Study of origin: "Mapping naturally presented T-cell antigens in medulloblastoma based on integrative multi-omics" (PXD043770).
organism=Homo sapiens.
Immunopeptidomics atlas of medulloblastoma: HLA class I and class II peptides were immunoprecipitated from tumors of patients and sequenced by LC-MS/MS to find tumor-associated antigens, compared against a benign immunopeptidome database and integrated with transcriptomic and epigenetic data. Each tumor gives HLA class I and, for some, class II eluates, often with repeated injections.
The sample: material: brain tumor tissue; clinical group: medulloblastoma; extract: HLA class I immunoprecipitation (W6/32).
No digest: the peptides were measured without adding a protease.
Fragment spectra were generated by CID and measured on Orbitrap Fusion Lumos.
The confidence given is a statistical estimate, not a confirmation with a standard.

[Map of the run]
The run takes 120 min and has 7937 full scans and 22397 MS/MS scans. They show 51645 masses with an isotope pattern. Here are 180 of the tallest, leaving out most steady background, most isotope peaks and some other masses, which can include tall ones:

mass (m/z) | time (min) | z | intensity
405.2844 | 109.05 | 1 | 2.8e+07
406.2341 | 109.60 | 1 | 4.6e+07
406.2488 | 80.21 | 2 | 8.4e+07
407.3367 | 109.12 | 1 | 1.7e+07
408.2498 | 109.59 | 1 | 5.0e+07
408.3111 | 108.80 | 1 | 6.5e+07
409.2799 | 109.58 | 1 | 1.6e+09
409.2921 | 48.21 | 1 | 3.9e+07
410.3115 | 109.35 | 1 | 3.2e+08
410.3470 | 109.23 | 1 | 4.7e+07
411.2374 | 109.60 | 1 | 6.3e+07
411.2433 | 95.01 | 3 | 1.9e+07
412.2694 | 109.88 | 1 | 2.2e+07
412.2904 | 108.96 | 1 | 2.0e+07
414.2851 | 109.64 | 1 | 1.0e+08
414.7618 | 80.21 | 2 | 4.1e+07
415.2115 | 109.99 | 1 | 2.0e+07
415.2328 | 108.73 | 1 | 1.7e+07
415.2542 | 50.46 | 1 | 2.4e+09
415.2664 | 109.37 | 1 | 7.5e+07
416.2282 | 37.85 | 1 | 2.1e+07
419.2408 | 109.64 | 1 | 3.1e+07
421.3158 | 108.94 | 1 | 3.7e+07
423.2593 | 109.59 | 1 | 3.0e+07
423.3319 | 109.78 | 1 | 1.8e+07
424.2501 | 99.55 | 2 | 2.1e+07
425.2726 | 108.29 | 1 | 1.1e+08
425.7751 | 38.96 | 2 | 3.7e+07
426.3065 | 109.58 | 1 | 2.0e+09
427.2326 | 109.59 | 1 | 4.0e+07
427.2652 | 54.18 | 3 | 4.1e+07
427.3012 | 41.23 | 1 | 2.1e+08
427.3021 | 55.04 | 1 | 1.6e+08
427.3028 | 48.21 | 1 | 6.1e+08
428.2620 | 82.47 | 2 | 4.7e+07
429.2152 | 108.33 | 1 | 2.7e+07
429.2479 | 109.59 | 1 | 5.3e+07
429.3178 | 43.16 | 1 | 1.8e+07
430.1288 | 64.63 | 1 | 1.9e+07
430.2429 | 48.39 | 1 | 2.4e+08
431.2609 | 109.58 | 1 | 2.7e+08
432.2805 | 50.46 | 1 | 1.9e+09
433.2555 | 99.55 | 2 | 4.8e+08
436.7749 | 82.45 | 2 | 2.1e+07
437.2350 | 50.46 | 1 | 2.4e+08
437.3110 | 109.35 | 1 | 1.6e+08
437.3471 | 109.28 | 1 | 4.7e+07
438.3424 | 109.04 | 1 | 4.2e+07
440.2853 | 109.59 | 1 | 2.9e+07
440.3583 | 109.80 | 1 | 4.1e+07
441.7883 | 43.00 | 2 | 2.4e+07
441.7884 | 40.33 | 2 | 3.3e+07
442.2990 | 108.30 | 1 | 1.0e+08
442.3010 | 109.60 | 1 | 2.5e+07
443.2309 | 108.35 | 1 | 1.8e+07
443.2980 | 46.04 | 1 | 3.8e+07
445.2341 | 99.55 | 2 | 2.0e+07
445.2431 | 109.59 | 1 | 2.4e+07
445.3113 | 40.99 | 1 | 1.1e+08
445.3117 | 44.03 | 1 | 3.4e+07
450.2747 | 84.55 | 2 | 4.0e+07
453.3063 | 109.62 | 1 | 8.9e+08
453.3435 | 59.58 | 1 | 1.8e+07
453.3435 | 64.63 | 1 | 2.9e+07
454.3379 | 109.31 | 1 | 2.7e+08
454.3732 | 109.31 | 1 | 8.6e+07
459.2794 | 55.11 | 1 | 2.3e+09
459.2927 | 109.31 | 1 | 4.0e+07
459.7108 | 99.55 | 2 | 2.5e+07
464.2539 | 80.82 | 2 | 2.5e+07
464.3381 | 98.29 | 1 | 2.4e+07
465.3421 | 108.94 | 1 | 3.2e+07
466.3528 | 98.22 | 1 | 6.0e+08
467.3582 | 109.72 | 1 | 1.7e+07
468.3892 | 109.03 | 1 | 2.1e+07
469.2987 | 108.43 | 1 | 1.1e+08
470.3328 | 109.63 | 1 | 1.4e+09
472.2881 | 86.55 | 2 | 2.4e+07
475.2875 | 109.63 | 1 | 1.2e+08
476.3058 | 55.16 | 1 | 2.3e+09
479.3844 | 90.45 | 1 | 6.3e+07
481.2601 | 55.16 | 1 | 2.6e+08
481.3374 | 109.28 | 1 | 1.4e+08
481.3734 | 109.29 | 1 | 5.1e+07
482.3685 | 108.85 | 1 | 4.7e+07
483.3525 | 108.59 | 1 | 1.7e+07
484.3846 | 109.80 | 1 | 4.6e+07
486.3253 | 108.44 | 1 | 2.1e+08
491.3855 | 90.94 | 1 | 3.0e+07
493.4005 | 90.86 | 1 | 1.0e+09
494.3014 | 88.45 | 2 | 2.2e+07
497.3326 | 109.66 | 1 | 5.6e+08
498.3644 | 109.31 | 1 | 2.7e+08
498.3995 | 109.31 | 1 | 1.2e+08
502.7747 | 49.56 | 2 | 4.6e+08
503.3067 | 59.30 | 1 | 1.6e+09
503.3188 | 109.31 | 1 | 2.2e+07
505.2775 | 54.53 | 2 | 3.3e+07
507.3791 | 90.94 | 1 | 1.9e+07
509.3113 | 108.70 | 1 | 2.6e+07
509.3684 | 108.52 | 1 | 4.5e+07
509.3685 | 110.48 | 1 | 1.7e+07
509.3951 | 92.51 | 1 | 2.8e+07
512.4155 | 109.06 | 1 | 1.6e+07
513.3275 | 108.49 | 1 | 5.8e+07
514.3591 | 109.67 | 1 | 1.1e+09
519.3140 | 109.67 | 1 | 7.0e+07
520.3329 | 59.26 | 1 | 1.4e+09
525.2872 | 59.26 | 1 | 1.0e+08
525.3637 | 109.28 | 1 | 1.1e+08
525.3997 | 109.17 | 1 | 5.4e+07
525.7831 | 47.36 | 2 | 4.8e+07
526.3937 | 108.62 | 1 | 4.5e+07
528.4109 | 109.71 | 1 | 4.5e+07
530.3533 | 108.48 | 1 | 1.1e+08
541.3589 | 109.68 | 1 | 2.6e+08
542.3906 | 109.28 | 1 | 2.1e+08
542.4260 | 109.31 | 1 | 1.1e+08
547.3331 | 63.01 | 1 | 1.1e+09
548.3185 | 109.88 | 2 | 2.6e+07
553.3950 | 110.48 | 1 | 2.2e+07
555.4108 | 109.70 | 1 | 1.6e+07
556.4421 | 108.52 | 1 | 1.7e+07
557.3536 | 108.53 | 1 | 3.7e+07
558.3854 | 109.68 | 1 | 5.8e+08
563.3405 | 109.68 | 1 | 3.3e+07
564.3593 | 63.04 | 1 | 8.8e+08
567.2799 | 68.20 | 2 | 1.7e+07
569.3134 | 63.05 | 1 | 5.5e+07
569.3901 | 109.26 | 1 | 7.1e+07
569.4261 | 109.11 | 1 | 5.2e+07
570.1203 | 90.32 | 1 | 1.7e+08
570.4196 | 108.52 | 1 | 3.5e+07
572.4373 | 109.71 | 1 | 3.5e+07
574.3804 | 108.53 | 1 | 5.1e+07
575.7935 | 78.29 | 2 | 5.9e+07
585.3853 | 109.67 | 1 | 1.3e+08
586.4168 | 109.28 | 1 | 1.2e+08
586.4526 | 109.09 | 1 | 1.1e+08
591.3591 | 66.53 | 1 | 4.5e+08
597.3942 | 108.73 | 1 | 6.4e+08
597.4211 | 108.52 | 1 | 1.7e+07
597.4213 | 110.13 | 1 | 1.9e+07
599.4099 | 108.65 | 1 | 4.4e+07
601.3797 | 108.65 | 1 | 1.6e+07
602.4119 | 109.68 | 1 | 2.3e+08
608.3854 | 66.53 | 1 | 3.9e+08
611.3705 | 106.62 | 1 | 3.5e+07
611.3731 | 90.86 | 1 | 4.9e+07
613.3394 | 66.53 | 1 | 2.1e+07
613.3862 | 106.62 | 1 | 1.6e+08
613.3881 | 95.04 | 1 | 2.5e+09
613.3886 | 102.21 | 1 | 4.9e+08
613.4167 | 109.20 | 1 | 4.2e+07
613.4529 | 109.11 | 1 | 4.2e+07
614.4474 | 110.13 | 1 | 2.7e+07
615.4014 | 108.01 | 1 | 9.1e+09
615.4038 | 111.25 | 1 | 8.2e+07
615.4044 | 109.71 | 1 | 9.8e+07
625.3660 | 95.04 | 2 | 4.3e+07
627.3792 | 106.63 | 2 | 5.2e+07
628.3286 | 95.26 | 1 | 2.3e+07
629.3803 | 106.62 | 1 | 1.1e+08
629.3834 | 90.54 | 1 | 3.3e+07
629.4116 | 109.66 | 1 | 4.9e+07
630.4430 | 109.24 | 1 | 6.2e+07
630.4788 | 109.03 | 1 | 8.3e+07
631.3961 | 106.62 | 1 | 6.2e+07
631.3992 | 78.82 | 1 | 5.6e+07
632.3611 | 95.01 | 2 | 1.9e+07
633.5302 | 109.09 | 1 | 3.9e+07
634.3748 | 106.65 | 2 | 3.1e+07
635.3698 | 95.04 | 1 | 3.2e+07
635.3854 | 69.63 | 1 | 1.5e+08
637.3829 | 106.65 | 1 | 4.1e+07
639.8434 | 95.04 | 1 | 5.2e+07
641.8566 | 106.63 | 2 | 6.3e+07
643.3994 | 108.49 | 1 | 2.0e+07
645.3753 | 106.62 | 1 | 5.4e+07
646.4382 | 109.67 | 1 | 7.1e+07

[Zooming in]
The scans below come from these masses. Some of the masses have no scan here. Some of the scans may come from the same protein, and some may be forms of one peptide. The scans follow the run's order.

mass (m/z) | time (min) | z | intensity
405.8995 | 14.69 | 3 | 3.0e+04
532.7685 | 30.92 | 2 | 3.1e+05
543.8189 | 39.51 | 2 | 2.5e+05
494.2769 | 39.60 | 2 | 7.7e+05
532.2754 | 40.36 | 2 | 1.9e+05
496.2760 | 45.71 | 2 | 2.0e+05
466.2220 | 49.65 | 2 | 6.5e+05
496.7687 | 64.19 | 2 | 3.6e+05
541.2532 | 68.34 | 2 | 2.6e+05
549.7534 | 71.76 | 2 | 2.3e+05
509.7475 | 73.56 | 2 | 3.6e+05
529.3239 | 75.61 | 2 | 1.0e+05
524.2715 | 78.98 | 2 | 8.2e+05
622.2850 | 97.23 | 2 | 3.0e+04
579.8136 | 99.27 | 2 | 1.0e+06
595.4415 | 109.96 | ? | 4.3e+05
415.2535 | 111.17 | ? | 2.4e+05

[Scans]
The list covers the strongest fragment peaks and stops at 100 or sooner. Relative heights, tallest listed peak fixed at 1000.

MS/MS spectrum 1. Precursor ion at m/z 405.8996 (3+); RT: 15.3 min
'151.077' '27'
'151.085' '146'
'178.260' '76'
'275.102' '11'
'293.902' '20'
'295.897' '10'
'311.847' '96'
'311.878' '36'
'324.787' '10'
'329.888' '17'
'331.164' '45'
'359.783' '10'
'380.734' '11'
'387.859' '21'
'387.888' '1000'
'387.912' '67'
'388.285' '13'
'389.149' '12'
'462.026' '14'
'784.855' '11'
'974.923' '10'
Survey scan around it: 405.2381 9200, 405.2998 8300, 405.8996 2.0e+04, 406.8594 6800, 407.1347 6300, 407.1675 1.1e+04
Marked peaks: nothing assigned
Top hit: unassigned

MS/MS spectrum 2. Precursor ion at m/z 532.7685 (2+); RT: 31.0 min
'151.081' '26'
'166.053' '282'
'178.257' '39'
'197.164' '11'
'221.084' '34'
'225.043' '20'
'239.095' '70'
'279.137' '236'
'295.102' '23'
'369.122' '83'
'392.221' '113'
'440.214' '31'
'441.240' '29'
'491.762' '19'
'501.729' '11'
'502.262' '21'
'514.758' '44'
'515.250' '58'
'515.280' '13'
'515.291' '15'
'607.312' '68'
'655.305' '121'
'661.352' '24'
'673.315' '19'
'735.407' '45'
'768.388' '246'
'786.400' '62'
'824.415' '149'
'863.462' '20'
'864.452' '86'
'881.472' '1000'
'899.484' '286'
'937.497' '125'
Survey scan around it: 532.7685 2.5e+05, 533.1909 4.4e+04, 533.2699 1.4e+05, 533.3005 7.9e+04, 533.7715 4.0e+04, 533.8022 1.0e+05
Marked peaks: 166.053 y1 +M[+15.9949] | 279.137 y2 +I | 392.221 y3 +L | 607.312 y5 +SQ | 735.407 y6 +K | 864.452 y7 +E | 673.315 b6 | 786.400 b7 +L | 899.484 b8 +I | 440.214 b4-H2O | 655.305 b6-H2O | 768.388 b7-H2O | 881.472 b8-H2O | 441.240 b8-H2O++
Top hit: EAEKSQLIM[+15.9949], 0.99

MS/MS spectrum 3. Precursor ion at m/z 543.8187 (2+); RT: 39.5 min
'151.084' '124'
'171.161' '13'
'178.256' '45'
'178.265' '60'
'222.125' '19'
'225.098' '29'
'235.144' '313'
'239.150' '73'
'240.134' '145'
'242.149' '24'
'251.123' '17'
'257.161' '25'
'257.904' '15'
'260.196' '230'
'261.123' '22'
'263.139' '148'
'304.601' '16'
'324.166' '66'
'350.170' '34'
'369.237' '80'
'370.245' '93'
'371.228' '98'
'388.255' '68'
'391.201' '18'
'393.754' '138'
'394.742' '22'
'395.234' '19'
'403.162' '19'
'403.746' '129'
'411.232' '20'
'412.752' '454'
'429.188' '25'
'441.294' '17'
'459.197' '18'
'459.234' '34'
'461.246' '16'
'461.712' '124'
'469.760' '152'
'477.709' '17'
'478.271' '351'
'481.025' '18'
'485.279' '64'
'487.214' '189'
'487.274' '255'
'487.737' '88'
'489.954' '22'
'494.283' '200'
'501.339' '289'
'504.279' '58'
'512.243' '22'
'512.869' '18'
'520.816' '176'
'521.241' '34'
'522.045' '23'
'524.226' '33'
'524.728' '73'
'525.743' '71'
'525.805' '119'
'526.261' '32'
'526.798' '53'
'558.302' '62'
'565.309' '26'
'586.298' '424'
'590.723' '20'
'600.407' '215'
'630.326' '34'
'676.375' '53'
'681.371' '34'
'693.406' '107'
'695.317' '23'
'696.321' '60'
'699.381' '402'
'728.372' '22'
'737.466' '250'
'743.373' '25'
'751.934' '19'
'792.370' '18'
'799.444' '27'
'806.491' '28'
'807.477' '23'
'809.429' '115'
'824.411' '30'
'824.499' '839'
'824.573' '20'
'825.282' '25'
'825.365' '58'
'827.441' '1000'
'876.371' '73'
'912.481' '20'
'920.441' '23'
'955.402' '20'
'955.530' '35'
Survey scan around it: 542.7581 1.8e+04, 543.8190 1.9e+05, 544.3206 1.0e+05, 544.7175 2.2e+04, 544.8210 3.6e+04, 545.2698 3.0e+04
Marked peaks: 260.196 y2 +KL | 388.255 y3 +Q | 501.339 y4 +I | 600.407 y5 +V | 737.466 y6 +H | 369.237 y6++ | 824.499 y7 +S | 412.752 y7++ | 494.283 y8++ +Y | 263.139 b2 +VY | 350.170 b3 +S | 586.298 b5 +HV | 699.381 b6 +I | 827.441 b7 +Q | 955.530 b8 +K | 478.271 b8++ | 370.245 y3-H2O | 371.228 y3-NH3 | 806.491 y7-H2O | 807.477 y7-NH3 | 403.746 y7-H2O++ | 485.279 y8-H2O++ | 681.371 b6-H2O | 809.429 b7-H2O | 469.760 b8-NH3++ | 235.144 a2 | 558.302 a5 | 799.444 a7 | 225.098 SH internal | 242.149 IQ internal | 257.161 QK internal | 324.166 SHV internal
Top hit: VYSHVIQKL, 0.99

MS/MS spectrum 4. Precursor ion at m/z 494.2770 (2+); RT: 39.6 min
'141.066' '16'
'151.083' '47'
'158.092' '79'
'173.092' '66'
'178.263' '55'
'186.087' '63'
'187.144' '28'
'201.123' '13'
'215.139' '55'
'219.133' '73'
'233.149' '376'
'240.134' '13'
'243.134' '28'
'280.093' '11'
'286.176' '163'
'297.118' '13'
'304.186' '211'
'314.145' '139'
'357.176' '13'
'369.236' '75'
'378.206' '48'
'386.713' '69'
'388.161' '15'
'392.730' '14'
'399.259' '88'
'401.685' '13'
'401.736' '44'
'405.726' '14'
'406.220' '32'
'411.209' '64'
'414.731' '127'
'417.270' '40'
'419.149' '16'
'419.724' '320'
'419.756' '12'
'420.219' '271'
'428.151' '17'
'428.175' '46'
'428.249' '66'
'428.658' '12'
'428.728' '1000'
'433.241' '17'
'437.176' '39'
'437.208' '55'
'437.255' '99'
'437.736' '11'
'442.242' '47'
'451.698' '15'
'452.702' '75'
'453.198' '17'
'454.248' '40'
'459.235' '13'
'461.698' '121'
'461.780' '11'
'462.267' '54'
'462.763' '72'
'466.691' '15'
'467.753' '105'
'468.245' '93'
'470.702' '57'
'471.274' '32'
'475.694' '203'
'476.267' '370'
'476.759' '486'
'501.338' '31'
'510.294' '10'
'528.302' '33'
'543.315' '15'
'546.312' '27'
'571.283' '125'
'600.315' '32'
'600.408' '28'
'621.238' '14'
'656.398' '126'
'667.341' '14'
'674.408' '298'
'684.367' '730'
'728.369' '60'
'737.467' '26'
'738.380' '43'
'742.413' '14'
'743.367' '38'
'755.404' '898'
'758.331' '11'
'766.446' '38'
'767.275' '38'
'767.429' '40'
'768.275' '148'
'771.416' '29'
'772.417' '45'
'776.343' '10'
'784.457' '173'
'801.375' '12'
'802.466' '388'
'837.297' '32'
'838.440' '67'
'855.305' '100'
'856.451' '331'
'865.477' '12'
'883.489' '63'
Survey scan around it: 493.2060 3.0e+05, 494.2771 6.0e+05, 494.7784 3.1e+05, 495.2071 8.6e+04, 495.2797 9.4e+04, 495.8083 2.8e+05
Marked peaks: 233.149 y2 +TL | 304.186 y3 +A | 417.270 y4 +I | 546.312 y5 +E | 674.408 y6 +K | 802.466 y7 +Q | 401.736 y7++ | 437.255 y8++ +A | 186.087 b2 +NA | 314.145 b3 +Q | 442.242 b4 +K | 571.283 b5 +E | 684.367 b6 +I | 755.404 b7 +A | 378.206 b7++ | 856.451 b8 +T | 428.728 b8++ | 215.139 y2-H2O | 286.176 y3-H2O | 399.259 y4-H2O | 528.302 y5-H2O | 656.398 y6-H2O | 784.457 y7-H2O | 392.730 y7-H2O++ | 428.249 y8-H2O++ | 297.118 b3-NH3 | 667.341 b6-NH3 | 738.380 b7-NH3 | 838.440 b8-H2O | 419.724 b8-H2O++ | 420.219 b8-NH3++ | 158.092 a2 | 173.092 AT internal | 243.134 EI internal
Top hit: NAQKEIATL, 0.99

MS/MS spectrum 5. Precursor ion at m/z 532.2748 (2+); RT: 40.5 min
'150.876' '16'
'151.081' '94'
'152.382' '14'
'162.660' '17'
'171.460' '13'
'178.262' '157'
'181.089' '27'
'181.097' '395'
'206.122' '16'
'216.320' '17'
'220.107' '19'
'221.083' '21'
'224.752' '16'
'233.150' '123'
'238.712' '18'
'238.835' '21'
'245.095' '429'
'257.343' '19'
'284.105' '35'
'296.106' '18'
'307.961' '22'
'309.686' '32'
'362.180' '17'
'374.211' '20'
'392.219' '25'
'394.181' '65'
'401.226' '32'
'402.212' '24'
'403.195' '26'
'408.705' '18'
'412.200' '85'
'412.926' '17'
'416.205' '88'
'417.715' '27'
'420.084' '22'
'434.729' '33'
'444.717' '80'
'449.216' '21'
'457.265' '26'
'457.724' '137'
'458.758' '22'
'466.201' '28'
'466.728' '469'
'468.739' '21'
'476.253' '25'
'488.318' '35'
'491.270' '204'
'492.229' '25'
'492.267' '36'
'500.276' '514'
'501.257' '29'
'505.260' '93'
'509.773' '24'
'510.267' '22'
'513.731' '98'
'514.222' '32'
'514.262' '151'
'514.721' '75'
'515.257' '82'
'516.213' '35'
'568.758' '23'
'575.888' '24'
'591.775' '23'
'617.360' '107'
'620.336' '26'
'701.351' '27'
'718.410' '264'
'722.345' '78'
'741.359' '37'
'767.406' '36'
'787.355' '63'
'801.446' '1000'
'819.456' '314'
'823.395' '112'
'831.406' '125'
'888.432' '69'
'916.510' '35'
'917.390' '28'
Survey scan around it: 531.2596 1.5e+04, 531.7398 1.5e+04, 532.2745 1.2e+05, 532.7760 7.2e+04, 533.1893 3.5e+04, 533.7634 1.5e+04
Marked peaks: 233.150 y2 +TL | 488.318 y4 +RV | 617.360 y5 +E | 718.410 y6 +T | 819.456 y7 +T | 916.510 y8 +P | 458.758 y8++ | 245.095 b2 +M[+15.9949]P | 831.406 b7 | 416.205 b7++ | 466.728 b8++ +T | 801.446 y7-H2O | 401.226 y7-H2O++ | 181.097 b2-CH4SO | 767.406 b7-CH4SO | 457.724 b8-H2O++ | 500.276 precursor-CH4SO++
Top hit: M[+15.9949]PTTERVTL, 0.99

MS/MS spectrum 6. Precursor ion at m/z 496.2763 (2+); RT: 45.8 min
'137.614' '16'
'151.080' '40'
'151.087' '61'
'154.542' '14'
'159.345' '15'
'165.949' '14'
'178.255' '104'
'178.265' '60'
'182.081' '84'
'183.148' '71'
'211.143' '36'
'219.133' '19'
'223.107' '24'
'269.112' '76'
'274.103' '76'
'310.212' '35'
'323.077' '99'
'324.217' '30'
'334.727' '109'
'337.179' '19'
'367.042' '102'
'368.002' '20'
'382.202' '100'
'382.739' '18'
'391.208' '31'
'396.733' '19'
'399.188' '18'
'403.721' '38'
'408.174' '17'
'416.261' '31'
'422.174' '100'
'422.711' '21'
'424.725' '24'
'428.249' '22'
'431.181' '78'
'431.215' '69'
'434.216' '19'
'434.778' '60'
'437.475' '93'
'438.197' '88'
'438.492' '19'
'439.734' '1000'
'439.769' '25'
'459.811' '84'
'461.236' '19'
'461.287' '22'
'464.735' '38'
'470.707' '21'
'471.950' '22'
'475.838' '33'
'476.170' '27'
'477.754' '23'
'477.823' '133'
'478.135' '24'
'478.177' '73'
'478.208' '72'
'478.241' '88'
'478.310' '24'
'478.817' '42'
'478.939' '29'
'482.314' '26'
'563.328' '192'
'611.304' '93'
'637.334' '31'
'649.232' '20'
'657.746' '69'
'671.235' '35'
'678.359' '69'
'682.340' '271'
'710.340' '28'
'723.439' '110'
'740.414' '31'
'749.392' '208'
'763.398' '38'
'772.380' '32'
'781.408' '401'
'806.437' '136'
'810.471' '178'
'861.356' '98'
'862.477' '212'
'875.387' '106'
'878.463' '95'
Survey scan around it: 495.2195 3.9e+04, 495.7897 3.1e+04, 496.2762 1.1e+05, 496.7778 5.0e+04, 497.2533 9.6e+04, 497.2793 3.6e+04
Marked peaks: 182.081 y1 +Y | 269.112 y2 +S | 611.304 y5 +KDV | 682.340 y6 +A | 781.408 y7 +V | 391.208 y7++ | 878.463 y8 +P | 439.734 y8++ | 211.143 b2 +LP | 310.212 b3 +V | 723.439 b7 | 810.471 b8 +S | 763.398 y7-H2O | 382.202 y7-H2O++ | 396.733 b8-H2O++ | 183.148 a2
Top hit: LPVAKDVSY, 0.99
Looks chimeric with: KIADFGLAR/2 at m/z 495.79, with 416.261 y4 | 428.249 b4 | 563.328 y5 | 678.359 y6 | 749.392 y7 | 862.477 y8

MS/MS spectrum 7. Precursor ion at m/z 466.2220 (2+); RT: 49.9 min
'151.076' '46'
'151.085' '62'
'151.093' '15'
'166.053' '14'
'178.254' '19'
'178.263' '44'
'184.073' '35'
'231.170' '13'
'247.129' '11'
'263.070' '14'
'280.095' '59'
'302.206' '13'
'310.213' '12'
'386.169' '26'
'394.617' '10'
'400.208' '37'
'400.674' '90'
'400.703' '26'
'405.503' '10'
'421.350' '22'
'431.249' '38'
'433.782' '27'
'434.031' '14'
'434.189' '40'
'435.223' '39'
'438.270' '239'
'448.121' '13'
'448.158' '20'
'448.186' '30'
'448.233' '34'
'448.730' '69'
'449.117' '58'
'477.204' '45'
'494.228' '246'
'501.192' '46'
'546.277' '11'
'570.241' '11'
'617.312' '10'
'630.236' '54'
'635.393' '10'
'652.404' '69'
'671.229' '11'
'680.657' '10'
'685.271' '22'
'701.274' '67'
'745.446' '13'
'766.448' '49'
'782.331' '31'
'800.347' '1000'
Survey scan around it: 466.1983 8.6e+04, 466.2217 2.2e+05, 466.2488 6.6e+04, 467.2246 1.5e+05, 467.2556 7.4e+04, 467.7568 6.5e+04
Marked peaks: 231.170 y2 +VL | 302.206 y3 +A | 431.249 y4 +E | 546.277 y5 +D | 617.312 y6 +A | 386.169 b4 | 501.192 b5 +D | 630.236 b6 +E | 701.274 b7 +A | 800.347 b8 +V | 782.331 b8-H2O
Top hit: DAQADEAVL, 0.99
Looks chimeric with: LPVGATINM[+15.9949]/2 at m/z 466.25, with 166.053 y1 | 280.095 y2 | 310.213 b3 | 438.270 b5 | 494.228 y4 | 652.404 b7 | 766.448 b8

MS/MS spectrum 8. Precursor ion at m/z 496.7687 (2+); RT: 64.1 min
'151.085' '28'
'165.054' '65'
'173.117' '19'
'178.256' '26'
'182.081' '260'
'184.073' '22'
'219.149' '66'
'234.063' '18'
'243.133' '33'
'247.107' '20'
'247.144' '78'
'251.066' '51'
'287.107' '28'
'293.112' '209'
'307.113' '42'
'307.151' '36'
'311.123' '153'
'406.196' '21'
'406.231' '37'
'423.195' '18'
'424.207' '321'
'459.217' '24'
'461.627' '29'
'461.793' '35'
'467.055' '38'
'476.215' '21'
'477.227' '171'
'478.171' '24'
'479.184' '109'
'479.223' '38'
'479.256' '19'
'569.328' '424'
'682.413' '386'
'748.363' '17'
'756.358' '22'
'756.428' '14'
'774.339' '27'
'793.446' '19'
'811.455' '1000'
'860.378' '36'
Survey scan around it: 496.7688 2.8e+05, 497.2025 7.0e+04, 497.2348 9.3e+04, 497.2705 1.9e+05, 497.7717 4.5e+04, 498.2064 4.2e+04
Marked peaks: 182.081 y1 +Y | 311.123 y2 +E | 424.207 y3 +I | 569.328 b6 | 682.413 b7 +I | 811.455 b8 +E | 293.112 y2-H2O | 406.196 y3-H2O | 793.446 b8-H2O | 243.133 IE internal
Top hit: VPTTGIIEY, 0.90

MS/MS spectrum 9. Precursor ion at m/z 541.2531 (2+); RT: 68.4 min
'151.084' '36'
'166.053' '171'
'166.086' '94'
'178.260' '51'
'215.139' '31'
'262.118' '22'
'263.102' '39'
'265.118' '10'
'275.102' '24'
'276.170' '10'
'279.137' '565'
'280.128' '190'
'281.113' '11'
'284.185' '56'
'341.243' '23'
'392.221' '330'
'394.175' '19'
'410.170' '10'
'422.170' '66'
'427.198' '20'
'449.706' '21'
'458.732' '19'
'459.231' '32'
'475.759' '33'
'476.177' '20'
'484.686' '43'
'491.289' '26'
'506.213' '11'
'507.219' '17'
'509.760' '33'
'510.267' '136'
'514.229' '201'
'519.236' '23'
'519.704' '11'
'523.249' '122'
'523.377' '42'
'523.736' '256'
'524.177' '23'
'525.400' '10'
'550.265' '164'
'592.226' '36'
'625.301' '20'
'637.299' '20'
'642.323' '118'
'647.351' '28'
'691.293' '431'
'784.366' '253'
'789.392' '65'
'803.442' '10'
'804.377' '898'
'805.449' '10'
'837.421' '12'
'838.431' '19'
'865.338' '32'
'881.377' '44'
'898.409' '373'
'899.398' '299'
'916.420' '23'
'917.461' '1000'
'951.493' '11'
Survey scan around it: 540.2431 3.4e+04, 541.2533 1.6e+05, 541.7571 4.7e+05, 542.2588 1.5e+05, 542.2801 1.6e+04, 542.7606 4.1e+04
Marked peaks: 166.086 y1 +F | 280.128 y2 +N | 427.198 y3 +F | 514.229 y4 +S | 642.323 y5 +K | 789.392 y6 +F | 916.420 b7 | 262.118 y2-H2O | 263.102 y2-NH3 | 410.170 y3-NH3 | 625.301 y5-NH3 | 275.102 b2-H2O | 422.170 b3-H2O | 550.265 b4-H2O | 637.299 b5-H2O | 784.366 b6-H2O | 898.409 b7-H2O | 899.398 b7-NH3 | 449.706 b7-H2O++ | 265.118 a2 | 510.267 FKSF internal
Top hit: EYFKSFNF, 0.99

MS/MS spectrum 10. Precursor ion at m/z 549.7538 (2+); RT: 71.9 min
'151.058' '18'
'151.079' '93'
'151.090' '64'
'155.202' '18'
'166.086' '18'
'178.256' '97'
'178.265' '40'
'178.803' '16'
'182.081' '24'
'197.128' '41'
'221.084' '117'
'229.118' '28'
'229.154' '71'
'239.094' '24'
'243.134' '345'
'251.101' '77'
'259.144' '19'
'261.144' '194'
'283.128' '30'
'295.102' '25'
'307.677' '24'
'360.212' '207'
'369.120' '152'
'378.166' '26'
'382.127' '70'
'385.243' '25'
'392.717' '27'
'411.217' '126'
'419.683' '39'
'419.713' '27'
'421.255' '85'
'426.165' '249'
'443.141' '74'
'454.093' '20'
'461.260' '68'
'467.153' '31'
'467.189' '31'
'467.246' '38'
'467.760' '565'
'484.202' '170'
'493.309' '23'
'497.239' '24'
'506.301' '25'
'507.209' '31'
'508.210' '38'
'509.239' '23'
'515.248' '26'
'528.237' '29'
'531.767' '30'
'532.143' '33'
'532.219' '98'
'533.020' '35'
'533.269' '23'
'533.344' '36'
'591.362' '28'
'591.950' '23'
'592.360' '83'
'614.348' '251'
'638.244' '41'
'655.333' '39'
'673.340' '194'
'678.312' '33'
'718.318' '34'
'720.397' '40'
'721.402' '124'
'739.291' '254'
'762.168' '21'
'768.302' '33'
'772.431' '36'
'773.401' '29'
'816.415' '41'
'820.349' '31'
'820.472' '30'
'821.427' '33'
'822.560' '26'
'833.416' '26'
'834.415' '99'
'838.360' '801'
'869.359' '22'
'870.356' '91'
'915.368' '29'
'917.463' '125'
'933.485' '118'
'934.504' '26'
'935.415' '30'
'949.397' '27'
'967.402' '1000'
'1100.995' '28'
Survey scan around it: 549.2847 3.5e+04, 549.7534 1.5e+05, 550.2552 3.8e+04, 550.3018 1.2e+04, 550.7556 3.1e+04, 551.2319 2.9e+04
Marked peaks: 261.144 y2 +EL | 360.212 y3 +V | 461.260 y4 +T | 673.340 y6 +PD | 426.165 b3 +FYD | 638.244 b5 +PD | 739.291 b6 +T | 838.360 b7 +V | 967.402 b8 +E | 243.134 y2-H2O | 655.333 y6-H2O | 820.349 b7-H2O | 949.397 b8-H2O | 229.118 VE internal
Top hit: FYDPDTVEL, 0.99
Looks chimeric with: DYVEGLRVF/2 at m/z 549.29, with 166.086 y1 | 378.166 b3 | 421.255 y3 | 507.209 b4 | 591.362 y5 | 720.397 y6 | 833.416 b7

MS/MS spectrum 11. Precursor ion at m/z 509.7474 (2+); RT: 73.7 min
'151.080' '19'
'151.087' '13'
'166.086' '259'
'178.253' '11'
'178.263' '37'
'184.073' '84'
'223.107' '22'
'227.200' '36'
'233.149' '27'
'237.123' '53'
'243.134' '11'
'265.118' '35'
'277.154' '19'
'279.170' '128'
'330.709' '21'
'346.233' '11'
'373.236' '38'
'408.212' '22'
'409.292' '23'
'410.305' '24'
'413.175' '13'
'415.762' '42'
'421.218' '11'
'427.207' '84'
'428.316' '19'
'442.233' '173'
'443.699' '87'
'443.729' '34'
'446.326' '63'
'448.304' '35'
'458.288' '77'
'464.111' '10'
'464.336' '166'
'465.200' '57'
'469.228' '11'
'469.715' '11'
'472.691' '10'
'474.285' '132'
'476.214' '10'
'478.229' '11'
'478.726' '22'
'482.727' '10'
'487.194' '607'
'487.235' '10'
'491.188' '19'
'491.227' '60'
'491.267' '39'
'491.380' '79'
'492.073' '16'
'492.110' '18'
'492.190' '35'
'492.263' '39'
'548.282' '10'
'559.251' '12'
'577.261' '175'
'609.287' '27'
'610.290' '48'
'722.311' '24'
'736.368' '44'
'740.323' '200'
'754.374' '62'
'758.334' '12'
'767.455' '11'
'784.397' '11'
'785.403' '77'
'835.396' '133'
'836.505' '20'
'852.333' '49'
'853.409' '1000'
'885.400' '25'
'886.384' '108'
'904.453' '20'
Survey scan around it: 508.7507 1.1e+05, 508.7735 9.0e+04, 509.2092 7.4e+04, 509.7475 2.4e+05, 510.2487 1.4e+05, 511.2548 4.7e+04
Marked peaks: 166.086 y1 +F | 279.170 y2 +I | 442.233 y3 +Y | 754.374 y6 +PNT | 265.118 b2 +TY | 476.214 b4 +PN | 577.261 b5 +T | 740.323 b6 +Y | 853.409 b7 +I | 736.368 y6-H2O | 559.251 b5-H2O | 722.311 b6-H2O | 835.396 b7-H2O | 237.123 a2 | 277.154 YI internal
Top hit: TYPNTYIF, 0.99

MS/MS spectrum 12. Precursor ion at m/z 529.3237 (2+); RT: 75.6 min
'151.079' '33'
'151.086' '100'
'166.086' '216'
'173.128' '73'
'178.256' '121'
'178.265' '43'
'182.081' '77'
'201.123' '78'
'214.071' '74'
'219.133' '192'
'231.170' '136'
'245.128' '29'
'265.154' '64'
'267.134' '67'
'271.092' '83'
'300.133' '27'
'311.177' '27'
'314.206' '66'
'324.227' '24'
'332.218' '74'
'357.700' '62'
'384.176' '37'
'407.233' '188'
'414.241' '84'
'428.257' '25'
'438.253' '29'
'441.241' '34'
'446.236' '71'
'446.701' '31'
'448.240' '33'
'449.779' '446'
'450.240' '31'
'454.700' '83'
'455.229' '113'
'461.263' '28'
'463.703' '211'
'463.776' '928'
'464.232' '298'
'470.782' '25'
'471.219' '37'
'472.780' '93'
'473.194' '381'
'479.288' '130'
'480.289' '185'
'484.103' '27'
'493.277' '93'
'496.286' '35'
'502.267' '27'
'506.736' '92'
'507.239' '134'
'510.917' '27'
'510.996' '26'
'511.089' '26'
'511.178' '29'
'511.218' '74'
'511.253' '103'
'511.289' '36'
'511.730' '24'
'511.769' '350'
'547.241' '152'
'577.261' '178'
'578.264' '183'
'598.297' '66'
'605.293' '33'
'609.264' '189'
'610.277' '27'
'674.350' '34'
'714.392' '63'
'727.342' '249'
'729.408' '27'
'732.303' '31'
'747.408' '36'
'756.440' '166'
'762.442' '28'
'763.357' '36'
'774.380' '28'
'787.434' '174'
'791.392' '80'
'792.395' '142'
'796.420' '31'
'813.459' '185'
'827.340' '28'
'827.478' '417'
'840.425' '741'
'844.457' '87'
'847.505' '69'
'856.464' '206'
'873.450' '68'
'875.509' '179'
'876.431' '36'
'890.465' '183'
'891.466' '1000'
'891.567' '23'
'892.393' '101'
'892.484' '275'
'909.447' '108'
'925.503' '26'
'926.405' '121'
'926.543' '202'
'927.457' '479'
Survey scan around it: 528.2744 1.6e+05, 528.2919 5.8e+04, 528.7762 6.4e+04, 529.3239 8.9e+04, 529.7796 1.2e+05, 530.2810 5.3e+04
Marked peaks: 231.170 y2 +VL | 847.505 y7 | 472.780 y8++ +P | 496.286 b4 | 756.440 b6 +FL | 827.478 b7 +A | 414.241 b7++ | 926.543 b8 +V | 463.776 b8++
Top hit: LPERFLAVL, 0.99
Looks chimeric with: FPAGGPAELSL/2 at m/z 529.78, with 219.133 y2 | 245.128 b2 | 332.218 y3 | 461.263 y4 | 598.297 b7 | 727.342 b8 | 840.425 b9 | 927.457 b10

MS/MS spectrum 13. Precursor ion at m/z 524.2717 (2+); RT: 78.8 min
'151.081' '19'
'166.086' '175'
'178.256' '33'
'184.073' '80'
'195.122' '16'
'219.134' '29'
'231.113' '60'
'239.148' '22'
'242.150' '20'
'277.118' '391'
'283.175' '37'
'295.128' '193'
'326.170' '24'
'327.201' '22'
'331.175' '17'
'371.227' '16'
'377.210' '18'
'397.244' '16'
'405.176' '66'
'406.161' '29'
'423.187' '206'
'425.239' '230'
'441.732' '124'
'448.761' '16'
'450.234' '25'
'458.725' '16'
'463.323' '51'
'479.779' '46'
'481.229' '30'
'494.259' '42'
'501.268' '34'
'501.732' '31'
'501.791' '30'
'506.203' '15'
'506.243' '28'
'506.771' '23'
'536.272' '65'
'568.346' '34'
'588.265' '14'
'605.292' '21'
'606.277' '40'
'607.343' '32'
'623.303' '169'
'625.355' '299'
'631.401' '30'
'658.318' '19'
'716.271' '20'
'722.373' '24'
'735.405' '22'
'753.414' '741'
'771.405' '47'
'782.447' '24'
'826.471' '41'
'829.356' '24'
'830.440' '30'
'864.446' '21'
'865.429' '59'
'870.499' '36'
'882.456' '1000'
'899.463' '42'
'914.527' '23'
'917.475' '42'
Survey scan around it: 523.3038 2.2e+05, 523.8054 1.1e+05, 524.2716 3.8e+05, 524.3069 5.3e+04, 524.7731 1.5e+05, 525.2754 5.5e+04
Marked peaks: 166.086 y1 +F | 295.128 y2 +E | 423.187 y3 +Q | 536.272 y4 +L | 623.303 y5 +S | 722.373 y6 +V | 326.170 b3 +LPD | 425.239 b4 +V | 625.355 b6 +SL | 753.414 b7 +Q | 882.456 b8 +E | 277.118 y2-H2O | 405.176 y3-H2O | 406.161 y3-NH3 | 605.292 y5-H2O | 606.277 y5-NH3 | 494.259 b5-H2O | 607.343 b6-H2O | 735.405 b7-H2O | 864.446 b8-H2O | 865.429 b8-NH3 | 397.244 a4 | 242.150 LQ internal
Top hit: LPDVSLQEF, 0.98

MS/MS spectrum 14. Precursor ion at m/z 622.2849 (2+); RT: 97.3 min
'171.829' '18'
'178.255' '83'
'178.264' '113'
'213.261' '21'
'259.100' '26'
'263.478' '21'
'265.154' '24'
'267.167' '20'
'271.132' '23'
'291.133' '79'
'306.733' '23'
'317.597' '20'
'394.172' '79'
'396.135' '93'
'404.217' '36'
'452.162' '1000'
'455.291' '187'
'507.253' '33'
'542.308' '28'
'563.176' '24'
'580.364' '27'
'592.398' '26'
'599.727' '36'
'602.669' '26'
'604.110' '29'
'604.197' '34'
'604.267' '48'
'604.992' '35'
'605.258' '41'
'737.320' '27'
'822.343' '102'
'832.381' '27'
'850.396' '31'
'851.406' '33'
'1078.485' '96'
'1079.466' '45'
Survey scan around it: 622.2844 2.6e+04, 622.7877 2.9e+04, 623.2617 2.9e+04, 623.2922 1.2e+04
Marked peaks: nothing assigned
Top hit: none found

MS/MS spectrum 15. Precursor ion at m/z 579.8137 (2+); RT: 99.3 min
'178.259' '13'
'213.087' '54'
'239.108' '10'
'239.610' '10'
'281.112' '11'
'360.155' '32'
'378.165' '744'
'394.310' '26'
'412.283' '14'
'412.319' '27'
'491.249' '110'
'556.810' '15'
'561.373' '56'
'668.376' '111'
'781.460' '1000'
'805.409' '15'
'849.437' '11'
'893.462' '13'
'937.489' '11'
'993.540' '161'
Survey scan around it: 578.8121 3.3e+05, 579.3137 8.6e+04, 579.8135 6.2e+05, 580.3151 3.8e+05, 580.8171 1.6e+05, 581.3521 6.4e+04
Marked peaks: 281.112 y2 +DF | 378.165 y3 +P | 491.249 y4 +L | 668.376 b6 | 781.460 b7 +L | 993.540 b9 +PD | 360.155 y3-H2O | 213.087 PD internal
Top hit: IPFPNVLPDF, 0.90

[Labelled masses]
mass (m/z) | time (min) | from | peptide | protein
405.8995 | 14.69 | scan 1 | unknown | -
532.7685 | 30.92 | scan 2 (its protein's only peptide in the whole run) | EAEKSQLIM[+15.9949] | FLOT1 (rests on one peptide)
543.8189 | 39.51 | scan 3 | VYSHVIQKL | SDS
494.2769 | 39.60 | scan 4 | NAQKEIATL | TPR
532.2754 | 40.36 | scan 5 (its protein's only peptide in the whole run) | M[+15.9949]PTTERVTL | CASP1 (rests on one peptide)
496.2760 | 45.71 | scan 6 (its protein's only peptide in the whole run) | LPVAKDVSY | UGP2 (rests on one peptide)
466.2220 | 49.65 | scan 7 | DAQADEAVL | COMMD3
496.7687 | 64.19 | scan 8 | VPTTGIIEY | GNA11 (or a close relative)
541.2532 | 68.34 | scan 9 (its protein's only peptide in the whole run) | EYFKSFNF | C4orf33 (rests on one peptide)
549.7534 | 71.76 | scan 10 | FYDPDTVEL | DPY19L3 (or a close relative)
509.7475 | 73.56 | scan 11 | TYPNTYIF | TRPC4AP
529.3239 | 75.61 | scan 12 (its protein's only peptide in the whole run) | LPERFLAVL | HSD17B11 (rests on one peptide)
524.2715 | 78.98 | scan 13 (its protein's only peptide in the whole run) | LPDVSLQEF | PSMD7 (rests on one peptide)
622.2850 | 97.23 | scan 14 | unknown | -
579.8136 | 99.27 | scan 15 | IPFPNVLPDF | TNS3
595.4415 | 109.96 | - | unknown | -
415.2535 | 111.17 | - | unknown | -